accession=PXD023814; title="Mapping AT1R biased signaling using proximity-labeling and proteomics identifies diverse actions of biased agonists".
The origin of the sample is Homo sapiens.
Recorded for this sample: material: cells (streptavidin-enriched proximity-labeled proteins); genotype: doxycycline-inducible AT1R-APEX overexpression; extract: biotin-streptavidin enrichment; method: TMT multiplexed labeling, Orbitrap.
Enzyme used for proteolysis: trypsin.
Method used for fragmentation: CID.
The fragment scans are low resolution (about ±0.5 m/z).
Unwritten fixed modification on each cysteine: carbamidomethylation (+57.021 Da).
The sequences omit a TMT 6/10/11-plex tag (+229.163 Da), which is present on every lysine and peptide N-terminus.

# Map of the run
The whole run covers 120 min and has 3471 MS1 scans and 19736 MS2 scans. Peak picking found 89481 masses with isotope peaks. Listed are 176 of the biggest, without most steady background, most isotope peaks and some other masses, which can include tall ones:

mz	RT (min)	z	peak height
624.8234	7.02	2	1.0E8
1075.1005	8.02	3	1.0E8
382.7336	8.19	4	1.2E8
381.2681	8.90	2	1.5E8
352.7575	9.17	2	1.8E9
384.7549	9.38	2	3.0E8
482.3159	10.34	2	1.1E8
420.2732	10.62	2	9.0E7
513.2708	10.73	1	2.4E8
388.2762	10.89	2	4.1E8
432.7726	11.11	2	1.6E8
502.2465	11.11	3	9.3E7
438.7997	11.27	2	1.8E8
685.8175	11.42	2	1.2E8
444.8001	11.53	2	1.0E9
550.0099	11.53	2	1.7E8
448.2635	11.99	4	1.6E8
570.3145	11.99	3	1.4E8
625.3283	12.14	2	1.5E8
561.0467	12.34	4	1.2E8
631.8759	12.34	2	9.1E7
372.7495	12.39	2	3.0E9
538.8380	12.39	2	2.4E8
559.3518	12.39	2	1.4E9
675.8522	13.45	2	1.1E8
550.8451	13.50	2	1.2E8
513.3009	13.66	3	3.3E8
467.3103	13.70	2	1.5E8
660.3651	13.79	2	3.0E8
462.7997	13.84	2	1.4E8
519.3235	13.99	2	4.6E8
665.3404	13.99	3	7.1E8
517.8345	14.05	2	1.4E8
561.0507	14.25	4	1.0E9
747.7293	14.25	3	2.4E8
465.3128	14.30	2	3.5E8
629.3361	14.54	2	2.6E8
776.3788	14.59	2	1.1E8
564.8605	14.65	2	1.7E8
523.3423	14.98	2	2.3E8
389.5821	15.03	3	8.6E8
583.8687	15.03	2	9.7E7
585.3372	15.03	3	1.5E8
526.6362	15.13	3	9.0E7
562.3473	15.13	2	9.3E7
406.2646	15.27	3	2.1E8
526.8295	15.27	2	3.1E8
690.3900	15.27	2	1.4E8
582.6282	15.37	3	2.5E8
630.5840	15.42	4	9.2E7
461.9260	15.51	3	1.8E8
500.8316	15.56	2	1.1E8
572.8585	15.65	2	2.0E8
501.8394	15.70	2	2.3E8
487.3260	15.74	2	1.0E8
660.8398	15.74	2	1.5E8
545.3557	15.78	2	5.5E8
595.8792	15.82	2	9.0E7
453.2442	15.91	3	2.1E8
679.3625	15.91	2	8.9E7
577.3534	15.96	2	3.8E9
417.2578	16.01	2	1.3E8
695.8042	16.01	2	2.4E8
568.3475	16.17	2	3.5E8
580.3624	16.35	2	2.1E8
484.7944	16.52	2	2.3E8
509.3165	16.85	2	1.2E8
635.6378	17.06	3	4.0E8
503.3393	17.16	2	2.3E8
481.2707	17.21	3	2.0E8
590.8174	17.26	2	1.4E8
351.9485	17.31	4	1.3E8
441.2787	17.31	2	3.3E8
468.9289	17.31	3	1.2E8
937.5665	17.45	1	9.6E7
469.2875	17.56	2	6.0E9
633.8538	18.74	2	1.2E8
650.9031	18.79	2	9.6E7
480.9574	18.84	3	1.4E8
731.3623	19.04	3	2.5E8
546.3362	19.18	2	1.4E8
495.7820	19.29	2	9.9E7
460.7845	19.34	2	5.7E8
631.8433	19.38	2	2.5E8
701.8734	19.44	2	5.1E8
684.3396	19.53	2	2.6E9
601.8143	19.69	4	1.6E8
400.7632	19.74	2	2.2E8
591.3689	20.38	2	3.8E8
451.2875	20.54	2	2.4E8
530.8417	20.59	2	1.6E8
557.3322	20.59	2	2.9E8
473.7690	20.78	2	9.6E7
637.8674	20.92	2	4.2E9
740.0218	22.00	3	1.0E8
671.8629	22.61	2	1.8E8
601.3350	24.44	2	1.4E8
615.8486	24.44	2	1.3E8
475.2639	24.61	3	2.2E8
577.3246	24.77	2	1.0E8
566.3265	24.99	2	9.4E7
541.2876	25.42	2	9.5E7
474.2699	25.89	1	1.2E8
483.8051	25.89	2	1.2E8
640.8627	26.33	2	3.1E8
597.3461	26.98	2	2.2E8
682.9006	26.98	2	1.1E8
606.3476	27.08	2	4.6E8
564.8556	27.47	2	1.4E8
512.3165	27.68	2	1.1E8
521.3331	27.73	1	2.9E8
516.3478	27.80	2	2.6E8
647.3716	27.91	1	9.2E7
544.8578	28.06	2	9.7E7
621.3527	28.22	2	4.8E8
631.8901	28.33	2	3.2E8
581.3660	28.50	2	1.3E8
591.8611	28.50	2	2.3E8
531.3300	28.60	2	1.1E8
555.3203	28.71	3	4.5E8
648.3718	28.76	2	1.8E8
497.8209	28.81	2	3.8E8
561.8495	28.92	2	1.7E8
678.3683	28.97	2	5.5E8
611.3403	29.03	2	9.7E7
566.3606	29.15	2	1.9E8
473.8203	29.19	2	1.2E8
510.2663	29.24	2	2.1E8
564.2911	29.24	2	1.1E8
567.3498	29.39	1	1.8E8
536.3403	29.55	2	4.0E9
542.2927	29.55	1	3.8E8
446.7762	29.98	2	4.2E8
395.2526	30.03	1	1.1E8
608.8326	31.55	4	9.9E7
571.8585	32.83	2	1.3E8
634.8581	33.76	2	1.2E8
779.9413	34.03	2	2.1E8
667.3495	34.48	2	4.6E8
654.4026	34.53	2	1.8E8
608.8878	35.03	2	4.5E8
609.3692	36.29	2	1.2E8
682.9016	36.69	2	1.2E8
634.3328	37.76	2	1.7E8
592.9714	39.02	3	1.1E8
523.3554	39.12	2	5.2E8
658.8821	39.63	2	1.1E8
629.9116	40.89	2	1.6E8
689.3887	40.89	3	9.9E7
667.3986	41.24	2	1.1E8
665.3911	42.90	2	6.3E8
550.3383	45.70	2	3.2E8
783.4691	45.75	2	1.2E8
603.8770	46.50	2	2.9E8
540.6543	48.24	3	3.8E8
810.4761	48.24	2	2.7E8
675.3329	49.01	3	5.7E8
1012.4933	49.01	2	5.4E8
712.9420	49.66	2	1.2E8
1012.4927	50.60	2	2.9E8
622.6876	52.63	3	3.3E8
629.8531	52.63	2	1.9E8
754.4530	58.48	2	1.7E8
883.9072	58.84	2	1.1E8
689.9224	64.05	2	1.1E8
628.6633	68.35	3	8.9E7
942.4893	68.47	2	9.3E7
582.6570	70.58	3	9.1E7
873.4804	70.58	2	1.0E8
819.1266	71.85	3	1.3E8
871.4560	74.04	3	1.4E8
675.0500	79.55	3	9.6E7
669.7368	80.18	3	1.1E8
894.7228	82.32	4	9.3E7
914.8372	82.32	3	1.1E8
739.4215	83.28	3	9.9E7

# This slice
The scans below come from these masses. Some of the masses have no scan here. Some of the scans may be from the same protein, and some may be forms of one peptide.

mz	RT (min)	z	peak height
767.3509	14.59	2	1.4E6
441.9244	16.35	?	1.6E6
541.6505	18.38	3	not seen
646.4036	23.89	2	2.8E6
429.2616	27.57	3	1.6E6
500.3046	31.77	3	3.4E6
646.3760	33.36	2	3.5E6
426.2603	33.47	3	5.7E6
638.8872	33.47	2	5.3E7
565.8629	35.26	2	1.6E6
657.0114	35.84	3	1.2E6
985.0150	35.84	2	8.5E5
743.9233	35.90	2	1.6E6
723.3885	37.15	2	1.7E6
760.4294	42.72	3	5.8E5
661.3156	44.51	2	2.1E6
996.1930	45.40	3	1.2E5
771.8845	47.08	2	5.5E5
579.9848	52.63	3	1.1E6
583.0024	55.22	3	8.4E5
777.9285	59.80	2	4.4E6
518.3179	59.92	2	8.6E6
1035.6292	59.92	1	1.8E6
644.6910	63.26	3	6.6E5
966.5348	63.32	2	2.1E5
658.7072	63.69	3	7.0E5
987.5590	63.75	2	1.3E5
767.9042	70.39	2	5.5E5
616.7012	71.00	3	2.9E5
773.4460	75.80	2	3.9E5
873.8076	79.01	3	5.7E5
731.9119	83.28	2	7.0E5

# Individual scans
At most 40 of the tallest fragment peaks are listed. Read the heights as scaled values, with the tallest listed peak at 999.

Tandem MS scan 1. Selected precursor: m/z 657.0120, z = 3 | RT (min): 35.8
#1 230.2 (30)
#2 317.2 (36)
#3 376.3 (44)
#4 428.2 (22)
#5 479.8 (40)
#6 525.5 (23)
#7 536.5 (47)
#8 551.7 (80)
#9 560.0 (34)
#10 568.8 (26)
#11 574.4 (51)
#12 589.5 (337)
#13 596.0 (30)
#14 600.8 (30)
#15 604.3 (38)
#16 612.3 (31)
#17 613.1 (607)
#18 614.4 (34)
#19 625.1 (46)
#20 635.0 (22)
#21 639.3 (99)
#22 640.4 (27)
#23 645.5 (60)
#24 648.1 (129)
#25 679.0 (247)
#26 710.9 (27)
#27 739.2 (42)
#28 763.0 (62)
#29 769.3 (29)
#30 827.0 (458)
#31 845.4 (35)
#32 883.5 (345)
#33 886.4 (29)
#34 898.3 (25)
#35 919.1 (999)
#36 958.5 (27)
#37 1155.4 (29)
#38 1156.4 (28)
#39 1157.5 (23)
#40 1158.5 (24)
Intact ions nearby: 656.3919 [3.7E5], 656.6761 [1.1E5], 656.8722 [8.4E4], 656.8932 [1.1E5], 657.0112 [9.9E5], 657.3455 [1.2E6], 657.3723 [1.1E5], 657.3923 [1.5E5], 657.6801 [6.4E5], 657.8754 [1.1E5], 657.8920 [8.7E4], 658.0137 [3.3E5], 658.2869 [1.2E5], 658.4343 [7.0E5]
Best match: NENEEILERPAQLAN - 0.99
Ion assignments:
- y3, 317.2
- y4-NH3, 428.2
- b7^2, 536.5
- b8^2, 600.8
- y6, 613.1
- b9^2, 679.0
- b11^2, 763.0
- y7, 769.3
- b12^2, 827.0
- b5, 845.4
- b13^2, 883.5
- y8, 898.3
- b14^2, 919.1
- b6, 958.5

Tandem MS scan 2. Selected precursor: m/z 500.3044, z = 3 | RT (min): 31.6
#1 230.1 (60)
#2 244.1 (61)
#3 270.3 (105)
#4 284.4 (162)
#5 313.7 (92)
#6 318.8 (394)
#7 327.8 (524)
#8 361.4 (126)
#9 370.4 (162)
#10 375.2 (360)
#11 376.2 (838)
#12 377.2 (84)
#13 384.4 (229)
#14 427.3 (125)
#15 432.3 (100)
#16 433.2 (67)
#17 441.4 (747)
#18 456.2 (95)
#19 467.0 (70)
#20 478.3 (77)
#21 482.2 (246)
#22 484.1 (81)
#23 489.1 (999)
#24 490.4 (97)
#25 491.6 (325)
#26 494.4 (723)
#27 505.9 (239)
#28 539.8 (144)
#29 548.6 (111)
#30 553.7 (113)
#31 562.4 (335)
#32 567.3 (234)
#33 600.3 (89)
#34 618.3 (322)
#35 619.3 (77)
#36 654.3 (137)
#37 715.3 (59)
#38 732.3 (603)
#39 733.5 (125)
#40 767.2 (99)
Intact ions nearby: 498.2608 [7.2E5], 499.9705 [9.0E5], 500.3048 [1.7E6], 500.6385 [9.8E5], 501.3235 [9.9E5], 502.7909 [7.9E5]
Best match: ISHSLNELK - 0.99
Ion assignments:
- b3^2, 284.4
- b4-H2O^2, 318.8
- b4^2, 327.8
- y1, 376.2
- y1 iso1, 377.2
- b5^2, 384.4
- b6-H2O^2, 432.3
- b6^2, 441.4
- y6^2, 467.0
- y2, 489.1
- precursor-H2O^3, 494.4
- b7^2, 505.9
- b8-NH3^2 or b8-H2O^2, 553.7
- b8^2, 562.4
- b3, 567.3
- y3-H2O, 600.3
- y3, 618.3
- y3 iso1, 619.3
- b4, 654.3
- y4-NH3, 715.3
- y4, 732.3
- y4 iso1, 733.5

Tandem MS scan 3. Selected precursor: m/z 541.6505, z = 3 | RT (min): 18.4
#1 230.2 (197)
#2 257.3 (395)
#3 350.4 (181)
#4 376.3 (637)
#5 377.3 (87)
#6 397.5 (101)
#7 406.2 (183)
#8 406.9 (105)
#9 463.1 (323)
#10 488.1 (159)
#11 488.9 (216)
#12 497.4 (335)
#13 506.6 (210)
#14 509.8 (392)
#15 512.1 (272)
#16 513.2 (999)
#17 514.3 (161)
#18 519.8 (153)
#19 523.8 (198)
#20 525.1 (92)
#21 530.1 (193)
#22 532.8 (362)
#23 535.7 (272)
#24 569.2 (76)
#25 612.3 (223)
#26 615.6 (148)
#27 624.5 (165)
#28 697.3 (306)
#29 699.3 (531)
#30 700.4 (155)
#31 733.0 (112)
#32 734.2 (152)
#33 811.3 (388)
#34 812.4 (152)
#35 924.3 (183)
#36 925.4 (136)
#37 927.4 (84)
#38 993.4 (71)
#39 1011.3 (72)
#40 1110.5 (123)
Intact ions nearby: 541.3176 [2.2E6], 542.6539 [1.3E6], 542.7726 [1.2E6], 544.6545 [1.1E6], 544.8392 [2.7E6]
Best match: PGGAGQNISVHK - 0.99
Ion assignments:
- y2^2, 257.3
- y4^2, 350.4
- y1, 376.3
- y1 iso1, 377.3
- b7^2, 406.2
- y5^2, 406.9
- b8^2, 463.1
- b9-H2O^2, 497.4
- b9^2, 506.6
- b4, 512.1
- y2, 513.2
- y2 iso1, 514.3
- precursor-H2O^3, 535.7
- b5, 569.2
- y3, 612.3
- b11-NH3^2 or b11-H2O^2, 615.6
- b11^2, 624.5
- b6, 697.3
- y4, 699.3
- y4 iso1, 700.4
- b7, 811.3
- y5, 812.4
- b8, 924.3
- b8 iso1, 925.4
- b9-H2O, 993.4
- b9, 1011.3
- b10, 1110.5

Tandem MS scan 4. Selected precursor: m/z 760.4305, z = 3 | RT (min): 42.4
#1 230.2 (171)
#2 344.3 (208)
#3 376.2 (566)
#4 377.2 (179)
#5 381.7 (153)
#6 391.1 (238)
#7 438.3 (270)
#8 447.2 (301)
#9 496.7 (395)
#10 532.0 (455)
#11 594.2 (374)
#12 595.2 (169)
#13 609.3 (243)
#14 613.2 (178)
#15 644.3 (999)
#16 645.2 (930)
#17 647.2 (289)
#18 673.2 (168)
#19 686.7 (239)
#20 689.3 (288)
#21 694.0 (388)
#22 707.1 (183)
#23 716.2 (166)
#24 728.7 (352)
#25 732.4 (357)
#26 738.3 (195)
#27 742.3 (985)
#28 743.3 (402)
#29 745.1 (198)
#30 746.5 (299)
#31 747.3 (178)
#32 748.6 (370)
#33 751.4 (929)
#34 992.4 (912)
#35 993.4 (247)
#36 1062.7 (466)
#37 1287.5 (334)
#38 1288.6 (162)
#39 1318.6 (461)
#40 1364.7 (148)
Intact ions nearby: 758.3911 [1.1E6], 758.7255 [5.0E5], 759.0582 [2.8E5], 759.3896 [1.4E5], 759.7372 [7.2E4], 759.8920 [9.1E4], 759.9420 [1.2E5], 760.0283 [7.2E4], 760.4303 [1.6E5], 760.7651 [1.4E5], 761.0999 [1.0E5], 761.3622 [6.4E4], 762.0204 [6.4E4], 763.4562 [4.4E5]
Best match: NIHVSLVPQPSSTGEQK - 0.99
Ion assignments:
- b1, 344.3
- y1, 376.2
- y1 iso1, 377.2
- b5^2, 391.1
- b6-H2O^2, 438.3
- b6^2, 447.2
- b7^2, 496.7
- y8^2, 532.0
- b3, 594.2
- b3 iso1, 595.2
- b9^2, 609.3
- y10^2, 644.3
- y4-NH3, 673.2
- y11^2, 694.0
- b12^2, 745.1
- b7, 992.4
- b7 iso1, 993.4
- y10, 1287.5
- y10 iso1, 1288.6

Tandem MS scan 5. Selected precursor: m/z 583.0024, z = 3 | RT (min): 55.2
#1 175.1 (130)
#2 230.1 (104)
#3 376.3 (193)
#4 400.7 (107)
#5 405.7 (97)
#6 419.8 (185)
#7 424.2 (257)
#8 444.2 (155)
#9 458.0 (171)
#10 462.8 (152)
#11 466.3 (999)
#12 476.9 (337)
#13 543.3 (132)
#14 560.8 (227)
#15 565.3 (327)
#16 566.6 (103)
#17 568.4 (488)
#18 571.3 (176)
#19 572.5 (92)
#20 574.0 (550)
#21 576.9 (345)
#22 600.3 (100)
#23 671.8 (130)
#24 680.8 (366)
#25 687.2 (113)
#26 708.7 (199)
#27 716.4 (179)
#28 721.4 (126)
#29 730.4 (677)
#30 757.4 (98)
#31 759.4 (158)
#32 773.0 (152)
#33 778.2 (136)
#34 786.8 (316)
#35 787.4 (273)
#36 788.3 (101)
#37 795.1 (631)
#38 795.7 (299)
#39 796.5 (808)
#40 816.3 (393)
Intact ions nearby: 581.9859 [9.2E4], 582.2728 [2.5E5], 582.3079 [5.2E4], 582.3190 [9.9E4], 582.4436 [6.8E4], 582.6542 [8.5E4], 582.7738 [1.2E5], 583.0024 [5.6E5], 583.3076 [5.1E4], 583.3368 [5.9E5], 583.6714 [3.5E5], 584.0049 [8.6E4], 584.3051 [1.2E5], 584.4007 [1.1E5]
Best match: no confident match

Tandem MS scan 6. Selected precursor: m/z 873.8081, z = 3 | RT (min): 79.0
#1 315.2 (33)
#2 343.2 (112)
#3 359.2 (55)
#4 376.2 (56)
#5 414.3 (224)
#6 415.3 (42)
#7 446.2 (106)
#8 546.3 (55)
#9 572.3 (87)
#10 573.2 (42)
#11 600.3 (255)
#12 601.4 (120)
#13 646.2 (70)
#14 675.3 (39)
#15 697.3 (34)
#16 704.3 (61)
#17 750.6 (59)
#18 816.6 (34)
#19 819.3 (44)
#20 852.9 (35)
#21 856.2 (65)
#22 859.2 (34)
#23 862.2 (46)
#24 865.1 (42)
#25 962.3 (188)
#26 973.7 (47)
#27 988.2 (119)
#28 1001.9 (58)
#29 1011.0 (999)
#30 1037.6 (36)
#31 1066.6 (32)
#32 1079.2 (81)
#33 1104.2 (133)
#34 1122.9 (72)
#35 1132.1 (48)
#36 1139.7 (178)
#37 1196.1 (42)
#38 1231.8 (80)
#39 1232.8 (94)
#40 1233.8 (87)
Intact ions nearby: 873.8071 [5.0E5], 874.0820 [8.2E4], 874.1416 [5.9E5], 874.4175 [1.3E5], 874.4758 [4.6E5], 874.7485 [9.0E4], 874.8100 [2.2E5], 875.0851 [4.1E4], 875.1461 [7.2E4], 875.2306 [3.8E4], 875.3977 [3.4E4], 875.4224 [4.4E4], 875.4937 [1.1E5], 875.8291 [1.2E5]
Best match: none found

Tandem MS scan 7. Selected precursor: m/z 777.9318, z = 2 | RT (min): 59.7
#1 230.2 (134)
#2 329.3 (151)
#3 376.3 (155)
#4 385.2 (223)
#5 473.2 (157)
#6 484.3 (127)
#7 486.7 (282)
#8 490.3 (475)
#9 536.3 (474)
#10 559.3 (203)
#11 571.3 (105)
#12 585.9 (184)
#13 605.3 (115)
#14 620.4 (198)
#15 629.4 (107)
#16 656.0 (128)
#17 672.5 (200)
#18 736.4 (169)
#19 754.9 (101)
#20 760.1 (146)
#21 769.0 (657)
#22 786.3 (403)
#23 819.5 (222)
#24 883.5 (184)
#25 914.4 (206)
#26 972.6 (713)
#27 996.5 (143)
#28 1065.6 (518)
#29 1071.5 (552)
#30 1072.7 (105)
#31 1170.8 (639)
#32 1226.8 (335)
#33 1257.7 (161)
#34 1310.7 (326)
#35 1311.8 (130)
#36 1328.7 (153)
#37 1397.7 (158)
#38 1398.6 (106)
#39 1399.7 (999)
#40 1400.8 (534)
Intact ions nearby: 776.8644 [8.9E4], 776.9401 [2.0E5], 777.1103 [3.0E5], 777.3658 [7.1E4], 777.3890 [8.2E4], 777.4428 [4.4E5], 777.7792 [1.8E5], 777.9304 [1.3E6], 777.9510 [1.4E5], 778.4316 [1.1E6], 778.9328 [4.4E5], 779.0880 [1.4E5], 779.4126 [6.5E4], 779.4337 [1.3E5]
Best match: VTELFMDNK - 0.99
Ion assignments:
- b1, 329.3
- y1, 376.3
- y2-NH3, 473.2
- y2, 490.3
- b3, 559.3
- y3, 605.3
- b4, 672.5
- y4, 736.4
- precursor-H2O^2, 769.0
- b5, 819.5
- y5, 883.5
- y6, 996.5
- b7, 1065.6
- y8, 1226.8

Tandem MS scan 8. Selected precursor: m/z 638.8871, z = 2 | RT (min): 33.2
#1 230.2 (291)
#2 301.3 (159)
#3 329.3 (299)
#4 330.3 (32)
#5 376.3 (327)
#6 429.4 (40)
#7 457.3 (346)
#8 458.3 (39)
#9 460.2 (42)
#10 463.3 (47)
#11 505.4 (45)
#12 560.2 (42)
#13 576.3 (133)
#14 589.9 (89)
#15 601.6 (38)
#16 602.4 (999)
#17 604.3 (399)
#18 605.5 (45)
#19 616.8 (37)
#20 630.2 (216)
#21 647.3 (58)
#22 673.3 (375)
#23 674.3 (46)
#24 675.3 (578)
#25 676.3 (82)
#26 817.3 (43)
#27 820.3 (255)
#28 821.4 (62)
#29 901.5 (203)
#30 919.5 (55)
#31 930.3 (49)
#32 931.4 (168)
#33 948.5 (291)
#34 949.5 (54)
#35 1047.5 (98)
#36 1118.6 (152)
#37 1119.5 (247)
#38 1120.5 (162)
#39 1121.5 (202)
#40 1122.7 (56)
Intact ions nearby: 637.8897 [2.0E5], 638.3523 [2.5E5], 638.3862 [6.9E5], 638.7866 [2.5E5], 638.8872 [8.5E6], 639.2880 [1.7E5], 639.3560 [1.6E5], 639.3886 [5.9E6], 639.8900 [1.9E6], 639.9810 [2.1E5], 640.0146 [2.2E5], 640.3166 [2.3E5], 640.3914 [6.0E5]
Best match: VQFAPEK - 0.99
Ion assignments:
- a1, 301.3
- b1, 329.3
- y1, 376.3
- a2, 429.4
- b2, 457.3
- b2 iso1, 458.3
- y2, 505.4
- a3, 576.3
- y3, 602.4
- b3, 604.3
- a4, 647.3
- y4, 673.3
- y4 iso1, 674.3
- b4, 675.3
- b4 iso1, 676.3
- y5, 820.3
- y5 iso1, 821.4
- b6, 901.5
- y6-NH3, 931.4
- y6, 948.5
- y6 iso1, 949.5

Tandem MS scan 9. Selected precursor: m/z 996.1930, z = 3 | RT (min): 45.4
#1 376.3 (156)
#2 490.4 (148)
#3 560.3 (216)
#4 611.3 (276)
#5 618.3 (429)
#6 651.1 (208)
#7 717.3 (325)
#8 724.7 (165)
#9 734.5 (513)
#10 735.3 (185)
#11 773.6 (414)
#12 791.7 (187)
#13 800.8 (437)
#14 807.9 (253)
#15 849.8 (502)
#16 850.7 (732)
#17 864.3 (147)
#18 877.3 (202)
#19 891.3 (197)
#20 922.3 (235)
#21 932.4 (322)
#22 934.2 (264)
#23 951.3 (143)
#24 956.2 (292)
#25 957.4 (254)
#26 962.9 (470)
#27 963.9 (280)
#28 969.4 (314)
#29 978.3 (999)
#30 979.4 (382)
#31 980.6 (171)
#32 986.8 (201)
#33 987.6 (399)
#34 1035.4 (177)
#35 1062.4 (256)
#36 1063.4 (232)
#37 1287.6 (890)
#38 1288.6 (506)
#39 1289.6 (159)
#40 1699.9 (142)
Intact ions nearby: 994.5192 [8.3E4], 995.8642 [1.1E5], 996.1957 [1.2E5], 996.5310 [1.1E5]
Best match: RENFCNIHVSLVPQPSSTGEQK with an M+1 precursor - 0.75 or RENFCN[Deamidated]IHVSLVPQPSSTGEQK - 0.05
The extra dalton could be deamidation or an isotope peak.
Ion assignments for the first candidate:
- y1, 376.3
- b3-H2O, 611.3
- b8^2, 651.1
- b11-H2O^2 or y5, 791.7
- b11^2, 800.8
- b12^2, 849.8
- b14^2, 962.9
- y8, 1062.4
- y10, 1287.6
- y10 iso1, 1288.6

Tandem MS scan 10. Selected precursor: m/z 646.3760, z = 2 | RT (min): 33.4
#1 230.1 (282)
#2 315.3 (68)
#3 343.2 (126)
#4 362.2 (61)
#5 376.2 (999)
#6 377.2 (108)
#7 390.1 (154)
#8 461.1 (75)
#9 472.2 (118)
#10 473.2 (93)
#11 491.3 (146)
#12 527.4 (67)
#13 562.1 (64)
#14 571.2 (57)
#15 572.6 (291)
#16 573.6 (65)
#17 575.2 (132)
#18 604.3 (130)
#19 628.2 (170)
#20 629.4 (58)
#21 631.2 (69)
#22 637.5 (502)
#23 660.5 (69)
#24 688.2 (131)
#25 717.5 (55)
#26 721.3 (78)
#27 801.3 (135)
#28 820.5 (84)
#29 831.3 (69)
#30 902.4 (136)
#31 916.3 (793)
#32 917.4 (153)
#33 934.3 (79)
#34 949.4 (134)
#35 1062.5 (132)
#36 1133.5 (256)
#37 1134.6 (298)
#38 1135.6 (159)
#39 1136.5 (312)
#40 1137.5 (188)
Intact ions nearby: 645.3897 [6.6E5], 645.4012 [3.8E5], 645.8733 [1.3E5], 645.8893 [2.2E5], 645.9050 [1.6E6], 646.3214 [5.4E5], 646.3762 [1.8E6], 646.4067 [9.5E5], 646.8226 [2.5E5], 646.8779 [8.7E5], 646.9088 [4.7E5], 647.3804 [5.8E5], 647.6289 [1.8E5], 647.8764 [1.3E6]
Best match: CANLLDK - 0.99
Ion assignments:
- a1, 362.2
- y1, 376.2
- y1 iso1, 377.2
- b1, 390.1
- b2, 461.1
- y2, 491.3
- b3, 575.2
- y3, 604.3
- precursor-H2O^2, 637.5
- b4, 688.2
- y4, 717.5
- b5, 801.3
- y5, 831.3
- y6, 902.4
- b6, 916.3
- b6 iso1, 917.4

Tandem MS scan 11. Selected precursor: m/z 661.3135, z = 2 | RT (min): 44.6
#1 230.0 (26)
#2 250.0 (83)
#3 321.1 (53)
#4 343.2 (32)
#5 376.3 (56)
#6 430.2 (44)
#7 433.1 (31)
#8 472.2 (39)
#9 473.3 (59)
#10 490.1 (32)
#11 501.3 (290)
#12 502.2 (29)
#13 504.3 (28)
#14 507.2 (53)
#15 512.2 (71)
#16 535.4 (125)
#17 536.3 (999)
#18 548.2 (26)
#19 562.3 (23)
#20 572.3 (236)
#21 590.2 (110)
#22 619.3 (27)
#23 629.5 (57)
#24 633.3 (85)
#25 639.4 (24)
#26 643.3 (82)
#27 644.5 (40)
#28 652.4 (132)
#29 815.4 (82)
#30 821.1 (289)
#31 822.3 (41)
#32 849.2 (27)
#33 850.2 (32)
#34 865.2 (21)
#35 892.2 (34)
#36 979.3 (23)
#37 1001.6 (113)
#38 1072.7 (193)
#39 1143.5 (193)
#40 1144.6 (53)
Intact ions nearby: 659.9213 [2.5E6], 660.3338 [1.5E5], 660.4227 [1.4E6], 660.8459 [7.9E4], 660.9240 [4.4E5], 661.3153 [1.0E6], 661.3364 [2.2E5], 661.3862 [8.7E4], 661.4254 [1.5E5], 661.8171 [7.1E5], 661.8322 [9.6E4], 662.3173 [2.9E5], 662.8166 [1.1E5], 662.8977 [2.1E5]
Best match: LSAPGCWAAC - 0.99
Ion assignments:
- y2, 250.0
- y3, 321.1
- b1, 343.2
- b2, 430.2
- a3, 473.3
- b3, 501.3
- b3 iso1, 502.2
- y4, 507.2
- precursor-H2O^2, 652.4
- b6, 815.4
- y7, 821.1
- y7 iso1, 822.3
- y8, 892.2
- y9, 979.3
- b7, 1001.6
- b8, 1072.7
- b9, 1143.5
- b9 iso1, 1144.6

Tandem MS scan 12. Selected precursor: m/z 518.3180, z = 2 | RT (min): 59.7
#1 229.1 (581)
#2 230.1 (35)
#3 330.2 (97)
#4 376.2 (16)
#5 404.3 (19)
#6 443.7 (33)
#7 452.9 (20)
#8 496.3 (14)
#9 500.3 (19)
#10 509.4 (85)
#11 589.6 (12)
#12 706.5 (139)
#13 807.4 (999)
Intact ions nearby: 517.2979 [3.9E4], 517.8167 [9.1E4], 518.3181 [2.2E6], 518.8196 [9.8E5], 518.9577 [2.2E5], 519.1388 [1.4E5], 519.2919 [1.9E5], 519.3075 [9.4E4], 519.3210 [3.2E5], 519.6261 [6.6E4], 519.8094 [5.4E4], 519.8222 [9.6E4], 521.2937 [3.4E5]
Best match: VYTITPL - 0.98
Ion assignments:
- y2, 229.1
- y3, 330.2
- precursor-H2O^2, 509.4
- b4, 706.5
- b5, 807.4

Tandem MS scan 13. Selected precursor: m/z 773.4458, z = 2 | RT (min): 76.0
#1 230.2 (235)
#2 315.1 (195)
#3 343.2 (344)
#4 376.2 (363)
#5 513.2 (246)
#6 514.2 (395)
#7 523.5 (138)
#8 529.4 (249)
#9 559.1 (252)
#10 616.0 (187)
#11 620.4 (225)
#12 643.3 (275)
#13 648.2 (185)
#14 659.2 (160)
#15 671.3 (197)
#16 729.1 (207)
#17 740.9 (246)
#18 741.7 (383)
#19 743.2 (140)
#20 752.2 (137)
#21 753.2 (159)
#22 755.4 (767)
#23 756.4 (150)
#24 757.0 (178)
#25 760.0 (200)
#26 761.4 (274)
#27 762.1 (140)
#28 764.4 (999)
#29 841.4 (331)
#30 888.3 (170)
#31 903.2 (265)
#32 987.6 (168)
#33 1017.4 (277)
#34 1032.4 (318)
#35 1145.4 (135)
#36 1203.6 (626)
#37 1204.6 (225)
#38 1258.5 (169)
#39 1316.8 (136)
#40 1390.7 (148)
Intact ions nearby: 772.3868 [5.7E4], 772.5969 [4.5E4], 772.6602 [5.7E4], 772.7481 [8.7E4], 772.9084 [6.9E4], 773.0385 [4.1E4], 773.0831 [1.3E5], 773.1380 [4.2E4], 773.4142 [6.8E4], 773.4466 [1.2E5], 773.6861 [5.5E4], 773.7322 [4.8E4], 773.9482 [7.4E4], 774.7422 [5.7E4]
Best match: IWSASEELLLR - 0.99
Ion assignments:
- a1, 315.1
- b1, 343.2
- y4, 514.2
- y5, 643.3
- a4, 659.2
- precursor-H2O^2, 764.4
- y9, 1017.4
- b7, 1032.4
- b8, 1145.4
- y10, 1203.6
- y10 iso1, 1204.6
- b9, 1258.5

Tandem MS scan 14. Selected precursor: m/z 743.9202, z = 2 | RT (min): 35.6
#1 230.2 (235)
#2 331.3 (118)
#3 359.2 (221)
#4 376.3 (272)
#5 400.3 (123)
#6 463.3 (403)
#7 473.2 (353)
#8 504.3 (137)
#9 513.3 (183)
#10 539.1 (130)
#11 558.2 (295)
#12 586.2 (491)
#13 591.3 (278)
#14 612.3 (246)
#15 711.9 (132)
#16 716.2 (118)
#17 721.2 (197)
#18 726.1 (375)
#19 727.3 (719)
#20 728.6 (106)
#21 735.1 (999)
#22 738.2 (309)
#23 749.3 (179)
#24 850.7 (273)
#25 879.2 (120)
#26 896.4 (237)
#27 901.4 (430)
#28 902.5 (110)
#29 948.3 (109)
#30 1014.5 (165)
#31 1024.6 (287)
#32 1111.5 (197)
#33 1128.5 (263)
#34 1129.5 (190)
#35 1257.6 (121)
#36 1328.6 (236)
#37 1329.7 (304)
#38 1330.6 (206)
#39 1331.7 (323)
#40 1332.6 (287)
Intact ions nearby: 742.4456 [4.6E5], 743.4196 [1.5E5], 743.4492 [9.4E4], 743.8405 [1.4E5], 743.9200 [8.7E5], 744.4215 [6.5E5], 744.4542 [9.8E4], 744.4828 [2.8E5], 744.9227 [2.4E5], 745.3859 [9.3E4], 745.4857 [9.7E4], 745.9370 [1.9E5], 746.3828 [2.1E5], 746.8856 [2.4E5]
Best match: ENLYFQSK - 0.99
Ion assignments:
- a1, 331.3
- b1, 359.2
- y1, 376.3
- y2, 463.3
- b2, 473.2
- a3, 558.2
- b3, 586.2
- y3, 591.3
- precursor-H2O^2, 735.1
- y4, 738.2
- b4, 749.3
- b5, 896.4
- y5, 901.4
- y5 iso1, 902.5
- y6, 1014.5
- b6, 1024.6
- b7, 1111.5
- y7, 1128.5
- y7 iso1, 1129.5

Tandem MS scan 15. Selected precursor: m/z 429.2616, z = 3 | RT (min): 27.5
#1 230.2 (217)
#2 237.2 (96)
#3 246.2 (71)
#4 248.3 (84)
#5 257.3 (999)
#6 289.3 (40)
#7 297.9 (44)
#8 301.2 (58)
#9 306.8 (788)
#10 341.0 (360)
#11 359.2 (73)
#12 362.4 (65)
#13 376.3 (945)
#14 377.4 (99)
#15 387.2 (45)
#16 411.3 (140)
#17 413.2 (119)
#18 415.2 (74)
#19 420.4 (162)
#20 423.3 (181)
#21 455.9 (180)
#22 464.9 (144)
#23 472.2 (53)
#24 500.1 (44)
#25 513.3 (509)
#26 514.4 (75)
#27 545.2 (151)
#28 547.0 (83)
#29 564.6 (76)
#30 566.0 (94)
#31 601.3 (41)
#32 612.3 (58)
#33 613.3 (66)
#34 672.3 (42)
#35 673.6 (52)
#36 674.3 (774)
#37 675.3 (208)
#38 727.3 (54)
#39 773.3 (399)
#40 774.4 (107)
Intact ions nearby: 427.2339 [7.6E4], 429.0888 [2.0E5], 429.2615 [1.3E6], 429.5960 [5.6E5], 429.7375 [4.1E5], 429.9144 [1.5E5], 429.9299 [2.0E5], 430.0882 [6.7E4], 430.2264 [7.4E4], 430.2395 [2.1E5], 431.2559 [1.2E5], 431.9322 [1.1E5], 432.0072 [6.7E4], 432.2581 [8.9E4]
Best match: AMLEVHK - 0.98
Ion assignments:
- y2^2, 257.3
- b1, 301.2
- y3^2, 306.8
- y1-NH3, 359.2
- y1, 376.3
- y1 iso1, 377.4
- b5^2, 387.2
- precursor-H2O^3, 423.3
- b6^2, 455.9
- y2, 513.3
- y2 iso1, 514.4
- b3, 545.2
- y3, 612.3
- b4, 674.3
- b4 iso1, 675.3
- b5, 773.3
- b5 iso1, 774.4

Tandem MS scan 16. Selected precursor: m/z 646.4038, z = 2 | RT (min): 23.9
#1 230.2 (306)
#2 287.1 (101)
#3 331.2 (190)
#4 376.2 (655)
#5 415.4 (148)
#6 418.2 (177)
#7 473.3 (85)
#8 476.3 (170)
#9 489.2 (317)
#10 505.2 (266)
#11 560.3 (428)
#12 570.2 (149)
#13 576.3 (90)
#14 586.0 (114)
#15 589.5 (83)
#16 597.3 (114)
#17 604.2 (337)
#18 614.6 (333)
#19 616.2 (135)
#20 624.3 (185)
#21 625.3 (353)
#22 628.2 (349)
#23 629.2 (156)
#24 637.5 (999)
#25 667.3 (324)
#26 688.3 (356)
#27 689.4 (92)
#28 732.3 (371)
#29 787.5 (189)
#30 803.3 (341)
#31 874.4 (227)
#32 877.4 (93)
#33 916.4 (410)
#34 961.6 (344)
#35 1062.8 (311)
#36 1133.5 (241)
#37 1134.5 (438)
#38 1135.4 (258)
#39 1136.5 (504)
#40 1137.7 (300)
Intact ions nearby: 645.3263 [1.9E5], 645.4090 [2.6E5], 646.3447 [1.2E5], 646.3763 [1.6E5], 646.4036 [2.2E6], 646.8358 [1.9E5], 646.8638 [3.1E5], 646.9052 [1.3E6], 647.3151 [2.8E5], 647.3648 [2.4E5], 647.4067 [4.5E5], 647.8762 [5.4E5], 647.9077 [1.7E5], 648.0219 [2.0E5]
Best match: TSSVQALK - 0.99
Ion assignments:
- b1, 331.2
- y1, 376.2
- b2, 418.2
- y2, 489.2
- b3, 505.2
- y3, 560.3
- a4, 576.3
- b4, 604.2
- precursor-H2O^2, 637.5
- y4, 688.3
- y4 iso1, 689.4
- b5, 732.3
- y5, 787.5
- b6, 803.3
- y6, 874.4
- b7, 916.4
- y7, 961.6

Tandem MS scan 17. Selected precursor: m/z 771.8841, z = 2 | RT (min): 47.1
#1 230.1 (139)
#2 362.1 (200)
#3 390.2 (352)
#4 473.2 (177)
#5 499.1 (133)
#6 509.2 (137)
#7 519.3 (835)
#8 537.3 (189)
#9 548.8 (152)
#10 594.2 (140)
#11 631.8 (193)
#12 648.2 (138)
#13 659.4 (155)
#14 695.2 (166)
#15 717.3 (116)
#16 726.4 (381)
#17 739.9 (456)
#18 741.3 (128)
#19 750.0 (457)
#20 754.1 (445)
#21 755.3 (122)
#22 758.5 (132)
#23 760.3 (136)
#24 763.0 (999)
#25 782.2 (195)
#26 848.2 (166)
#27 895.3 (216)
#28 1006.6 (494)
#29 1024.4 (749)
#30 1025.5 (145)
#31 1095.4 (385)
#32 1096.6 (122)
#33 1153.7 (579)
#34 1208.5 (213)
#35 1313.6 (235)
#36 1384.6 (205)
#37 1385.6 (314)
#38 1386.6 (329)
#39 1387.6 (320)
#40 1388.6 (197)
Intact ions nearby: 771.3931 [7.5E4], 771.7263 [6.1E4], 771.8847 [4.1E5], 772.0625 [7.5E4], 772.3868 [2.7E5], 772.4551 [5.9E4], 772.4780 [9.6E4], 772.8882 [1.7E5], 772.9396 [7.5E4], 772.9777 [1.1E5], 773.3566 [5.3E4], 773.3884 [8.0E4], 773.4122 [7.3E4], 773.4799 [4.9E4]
Best match: CFGTSLEALCR - 0.99
Ion assignments:
- a1, 362.1
- b1, 390.2
- a2, 509.2
- y4, 519.3
- b2, 537.3
- b3, 594.2
- y5, 648.2
- b4, 695.2
- precursor-H2O^2, 763.0
- b5, 782.2
- y7, 848.2
- b6, 895.3
- y9, 1006.6
- b7, 1024.4
- b7 iso1, 1025.5
- b8, 1095.4
- y10, 1153.7
- b9, 1208.5

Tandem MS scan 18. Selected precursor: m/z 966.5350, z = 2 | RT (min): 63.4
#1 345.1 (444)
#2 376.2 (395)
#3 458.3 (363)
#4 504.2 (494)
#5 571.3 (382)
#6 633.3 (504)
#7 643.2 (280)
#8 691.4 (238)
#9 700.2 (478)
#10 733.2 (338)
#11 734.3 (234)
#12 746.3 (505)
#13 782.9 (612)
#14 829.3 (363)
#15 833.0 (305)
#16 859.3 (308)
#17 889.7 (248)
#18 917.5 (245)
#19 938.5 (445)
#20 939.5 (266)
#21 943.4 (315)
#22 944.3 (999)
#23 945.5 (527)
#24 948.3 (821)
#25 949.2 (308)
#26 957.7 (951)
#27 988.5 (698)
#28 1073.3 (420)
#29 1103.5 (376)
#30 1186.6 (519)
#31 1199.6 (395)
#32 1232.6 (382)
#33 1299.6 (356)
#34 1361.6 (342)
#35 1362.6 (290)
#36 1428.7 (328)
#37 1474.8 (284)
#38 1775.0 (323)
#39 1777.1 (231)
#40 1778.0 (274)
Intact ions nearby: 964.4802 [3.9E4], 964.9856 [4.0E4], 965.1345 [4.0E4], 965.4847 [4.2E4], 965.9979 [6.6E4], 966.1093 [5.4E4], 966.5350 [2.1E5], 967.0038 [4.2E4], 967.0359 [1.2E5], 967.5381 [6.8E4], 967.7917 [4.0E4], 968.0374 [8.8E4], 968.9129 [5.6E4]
Best match: DLLEEDELLEQK - 0.99
Ion assignments:
- b1, 345.1
- y1, 376.2
- b2, 458.3
- y2, 504.2
- b3, 571.3
- y3, 633.3
- b4, 700.2
- y4, 746.3
- b5, 829.3
- y5, 859.3
- b6, 944.3
- precursor-H2O^2, 957.7
- y6, 988.5
- b7, 1073.3
- y7, 1103.5
- b8, 1186.6
- y8, 1232.6
- b9, 1299.6
- y9, 1361.6
- y9 iso1, 1362.6
- b10, 1428.7
- y10, 1474.8

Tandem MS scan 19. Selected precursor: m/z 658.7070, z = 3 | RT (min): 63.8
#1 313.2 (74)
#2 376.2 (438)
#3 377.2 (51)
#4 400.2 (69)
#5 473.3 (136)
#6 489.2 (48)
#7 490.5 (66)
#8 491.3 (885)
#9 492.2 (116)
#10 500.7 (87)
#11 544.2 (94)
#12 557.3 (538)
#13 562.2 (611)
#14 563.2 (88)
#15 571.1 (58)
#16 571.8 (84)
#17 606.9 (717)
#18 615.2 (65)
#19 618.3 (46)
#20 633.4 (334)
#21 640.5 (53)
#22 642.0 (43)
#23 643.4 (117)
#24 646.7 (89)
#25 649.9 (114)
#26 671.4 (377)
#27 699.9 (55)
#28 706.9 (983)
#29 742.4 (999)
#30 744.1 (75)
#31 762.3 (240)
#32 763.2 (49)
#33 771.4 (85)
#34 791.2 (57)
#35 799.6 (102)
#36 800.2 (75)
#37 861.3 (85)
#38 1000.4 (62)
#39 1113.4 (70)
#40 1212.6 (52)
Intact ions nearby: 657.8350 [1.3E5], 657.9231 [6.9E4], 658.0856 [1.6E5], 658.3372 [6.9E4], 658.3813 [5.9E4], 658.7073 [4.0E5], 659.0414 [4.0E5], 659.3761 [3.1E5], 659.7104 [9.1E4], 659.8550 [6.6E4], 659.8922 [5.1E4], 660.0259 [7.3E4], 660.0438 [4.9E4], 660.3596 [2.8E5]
Best match: AVGWGATQLVEAADK - 0.99
Ion assignments:
- y1, 376.2
- y1 iso1, 377.2
- b2, 400.2
- y2-H2O, 473.3
- y2, 491.3
- y2 iso1, 492.2
- b8^2, 500.7
- y3-H2O, 544.2
- b9^2, 557.3
- y3, 562.2
- y3 iso1, 563.2
- b10^2, 606.9
- y4, 633.4
- b4, 643.4
- b11^2, 671.4
- b12^2, 706.9
- b13^2, 742.4
- y5, 762.3
- y5 iso1, 763.2
- b6, 771.4
- y6, 861.3
- b8, 1000.4
- b9, 1113.4
- b10, 1212.6

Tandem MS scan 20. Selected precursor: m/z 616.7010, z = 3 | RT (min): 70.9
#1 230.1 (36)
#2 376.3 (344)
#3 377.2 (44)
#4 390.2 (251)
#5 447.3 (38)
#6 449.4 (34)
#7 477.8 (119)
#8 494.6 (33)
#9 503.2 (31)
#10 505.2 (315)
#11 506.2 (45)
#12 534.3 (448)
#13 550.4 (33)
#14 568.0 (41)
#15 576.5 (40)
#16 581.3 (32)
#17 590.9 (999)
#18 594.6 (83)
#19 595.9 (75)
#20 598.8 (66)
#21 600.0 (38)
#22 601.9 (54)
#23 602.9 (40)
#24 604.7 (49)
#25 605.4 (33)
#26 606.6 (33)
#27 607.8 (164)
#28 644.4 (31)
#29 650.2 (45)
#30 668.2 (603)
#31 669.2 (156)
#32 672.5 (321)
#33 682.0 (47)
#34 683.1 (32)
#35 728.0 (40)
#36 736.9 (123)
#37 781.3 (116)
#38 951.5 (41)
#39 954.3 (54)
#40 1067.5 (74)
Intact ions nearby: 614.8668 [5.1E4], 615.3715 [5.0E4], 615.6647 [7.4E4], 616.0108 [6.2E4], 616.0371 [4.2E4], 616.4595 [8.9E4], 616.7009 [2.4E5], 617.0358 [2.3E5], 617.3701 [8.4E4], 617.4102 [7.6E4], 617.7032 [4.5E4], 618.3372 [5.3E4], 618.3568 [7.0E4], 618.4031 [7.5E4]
Best match: EPLNTIGLIYEK - 0.99
Ion assignments:
- y1, 376.3
- y1 iso1, 377.2
- b6^2, 449.4
- b7^2, 477.8
- y2, 505.2
- y2 iso1, 506.2
- b8^2, 534.3
- b9^2, 590.9
- y3-H2O, 650.2
- y3, 668.2
- y3 iso1, 669.2
- b10^2, 672.5
- b11-H2O^2, 728.0
- b11^2, 736.9
- y4, 781.3
- y6, 951.5
- b7, 954.3
- b8, 1067.5

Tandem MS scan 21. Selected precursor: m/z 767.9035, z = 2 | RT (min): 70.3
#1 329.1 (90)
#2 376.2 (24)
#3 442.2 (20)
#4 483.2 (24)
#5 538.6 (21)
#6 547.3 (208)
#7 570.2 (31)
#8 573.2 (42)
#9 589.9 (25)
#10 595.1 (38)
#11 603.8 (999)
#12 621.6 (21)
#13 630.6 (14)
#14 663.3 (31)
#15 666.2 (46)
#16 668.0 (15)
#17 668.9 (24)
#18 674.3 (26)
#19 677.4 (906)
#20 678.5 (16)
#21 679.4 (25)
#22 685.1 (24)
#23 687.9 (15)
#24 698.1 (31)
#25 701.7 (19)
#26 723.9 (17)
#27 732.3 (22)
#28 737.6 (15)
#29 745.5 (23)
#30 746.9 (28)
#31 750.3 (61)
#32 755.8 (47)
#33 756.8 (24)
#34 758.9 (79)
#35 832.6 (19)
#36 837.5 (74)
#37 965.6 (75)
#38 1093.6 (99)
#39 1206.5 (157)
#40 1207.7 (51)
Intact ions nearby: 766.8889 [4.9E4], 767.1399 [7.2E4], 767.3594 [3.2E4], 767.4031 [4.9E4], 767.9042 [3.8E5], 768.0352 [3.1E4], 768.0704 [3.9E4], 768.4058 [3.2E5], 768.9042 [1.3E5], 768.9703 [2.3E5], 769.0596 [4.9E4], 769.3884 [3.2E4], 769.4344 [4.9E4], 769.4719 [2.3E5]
Best match: TLETYQQLFY - 0.99
Ion assignments:
- y2, 329.1
- y3, 442.2
- y4, 570.2
- b3, 573.2
- b4, 674.3
- y5, 698.1
- precursor-H2O^2, 758.9
- b5, 837.5
- b6, 965.6
- b7, 1093.6
- b8, 1206.5
- b8 iso1, 1207.7

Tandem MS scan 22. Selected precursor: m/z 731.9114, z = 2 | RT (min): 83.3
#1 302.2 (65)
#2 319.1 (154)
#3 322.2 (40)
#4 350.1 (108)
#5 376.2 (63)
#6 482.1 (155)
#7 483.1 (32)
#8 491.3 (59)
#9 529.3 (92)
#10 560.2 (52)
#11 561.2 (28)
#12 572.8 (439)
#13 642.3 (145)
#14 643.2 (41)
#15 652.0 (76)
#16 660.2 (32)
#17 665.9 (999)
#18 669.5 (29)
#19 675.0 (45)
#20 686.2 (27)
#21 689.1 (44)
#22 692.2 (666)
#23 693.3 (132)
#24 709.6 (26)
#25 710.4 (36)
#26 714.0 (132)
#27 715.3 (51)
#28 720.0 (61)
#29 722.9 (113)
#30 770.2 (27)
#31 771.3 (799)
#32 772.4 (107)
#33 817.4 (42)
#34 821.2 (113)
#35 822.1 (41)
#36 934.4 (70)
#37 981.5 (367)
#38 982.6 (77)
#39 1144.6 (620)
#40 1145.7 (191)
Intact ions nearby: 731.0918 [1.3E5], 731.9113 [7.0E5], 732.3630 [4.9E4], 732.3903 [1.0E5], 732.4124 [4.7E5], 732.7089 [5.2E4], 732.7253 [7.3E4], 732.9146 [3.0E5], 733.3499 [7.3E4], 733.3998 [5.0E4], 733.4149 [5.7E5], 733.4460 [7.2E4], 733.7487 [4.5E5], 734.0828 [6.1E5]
Best match: SIVLEPIYWN - 0.99
Ion assignments:
- y2-NH3, 302.2
- y2, 319.1
- y3, 482.1
- y3 iso1, 483.1
- b3, 529.3
- b4, 642.3
- b4 iso1, 643.2
- y5, 692.2
- y5 iso1, 693.3
- precursor-H2O^2, 722.9
- b5, 771.3
- b5 iso1, 772.4
- y6, 821.2
- y6 iso1, 822.1
- y7, 934.4
- b7, 981.5
- b7 iso1, 982.6
- b8, 1144.6
- b8 iso1, 1145.7

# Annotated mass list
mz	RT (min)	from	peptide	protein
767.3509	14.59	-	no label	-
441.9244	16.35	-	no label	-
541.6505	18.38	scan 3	PGGAGQNISVHK	SPECC1
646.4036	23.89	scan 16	TSSVQALK	DST
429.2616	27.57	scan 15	AMLEVHK	KIF11
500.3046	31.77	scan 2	ISHSLNELK	CTNNAL1
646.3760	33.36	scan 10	CANLLDK	CPNE3
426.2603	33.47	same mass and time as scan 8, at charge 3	VQFAPEK	ARRB2
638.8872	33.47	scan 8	VQFAPEK	ARRB2
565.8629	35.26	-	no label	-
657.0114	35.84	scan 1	NENEEILERPAQLAN	LIMA1
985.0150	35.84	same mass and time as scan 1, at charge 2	NENEEILERPAQLAN	LIMA1
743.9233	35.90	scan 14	ENLYFQSK	CTNNAL1
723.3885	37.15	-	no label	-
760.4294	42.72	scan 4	NIHVSLVPQPSSTGEQK	CTPS1
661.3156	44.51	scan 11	LSAPGCWAAC	PLP2
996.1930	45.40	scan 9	RENFCNIHVSLVPQPSSTGEQK with an M+1 precursor (uncertain)	CTPS1, if the peptide is right
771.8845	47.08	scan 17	CFGTSLEALCR	OCRL
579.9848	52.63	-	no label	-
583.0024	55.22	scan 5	no label	-
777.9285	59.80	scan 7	VTELFMDNK	KIF11
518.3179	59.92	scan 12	VYTITPL	ARRB2
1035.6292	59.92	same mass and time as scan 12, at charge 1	VYTITPL	ARRB2
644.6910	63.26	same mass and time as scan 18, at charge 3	DLLEEDELLEQK	PTPN23
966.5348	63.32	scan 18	DLLEEDELLEQK	PTPN23
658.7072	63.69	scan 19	AVGWGATQLVEAADK	HIP1R
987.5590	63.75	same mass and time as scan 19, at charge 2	AVGWGATQLVEAADK	HIP1R
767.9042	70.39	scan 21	TLETYQQLFY	IQGAP2
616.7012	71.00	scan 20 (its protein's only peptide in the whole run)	EPLNTIGLIYEK	TBK1 (rests on one peptide)
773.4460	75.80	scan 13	IWSASEELLLR	IQGAP2
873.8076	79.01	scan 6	no label	-
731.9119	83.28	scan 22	SIVLEPIYWN	EFNB2

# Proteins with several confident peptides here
- Scans 2 and 14: 2 peptides of Alpha-catulin (CTNNAL1, Q9UBT7). These scans cover residues 308-315 and 386-394 of its 734 residues.
- Scans 7 and 15: 2 peptides of Kinesin-like protein KIF11 (KIF11, P52732). These scans cover residues 436-444 and 558-564 of its 1056 residues.
- Scans 8 and 12: 2 peptides of Beta-arrestin-2 (ARRB2, P32121). These scans cover residues 172-178 and 272-278 of its 409 residues.
- Scans 13 and 21: 2 peptides of Ras GTPase-activating-like protein IQGAP2 (IQGAP2, Q13576). These scans cover residues 656-666 and 881-890 of its 1575 residues.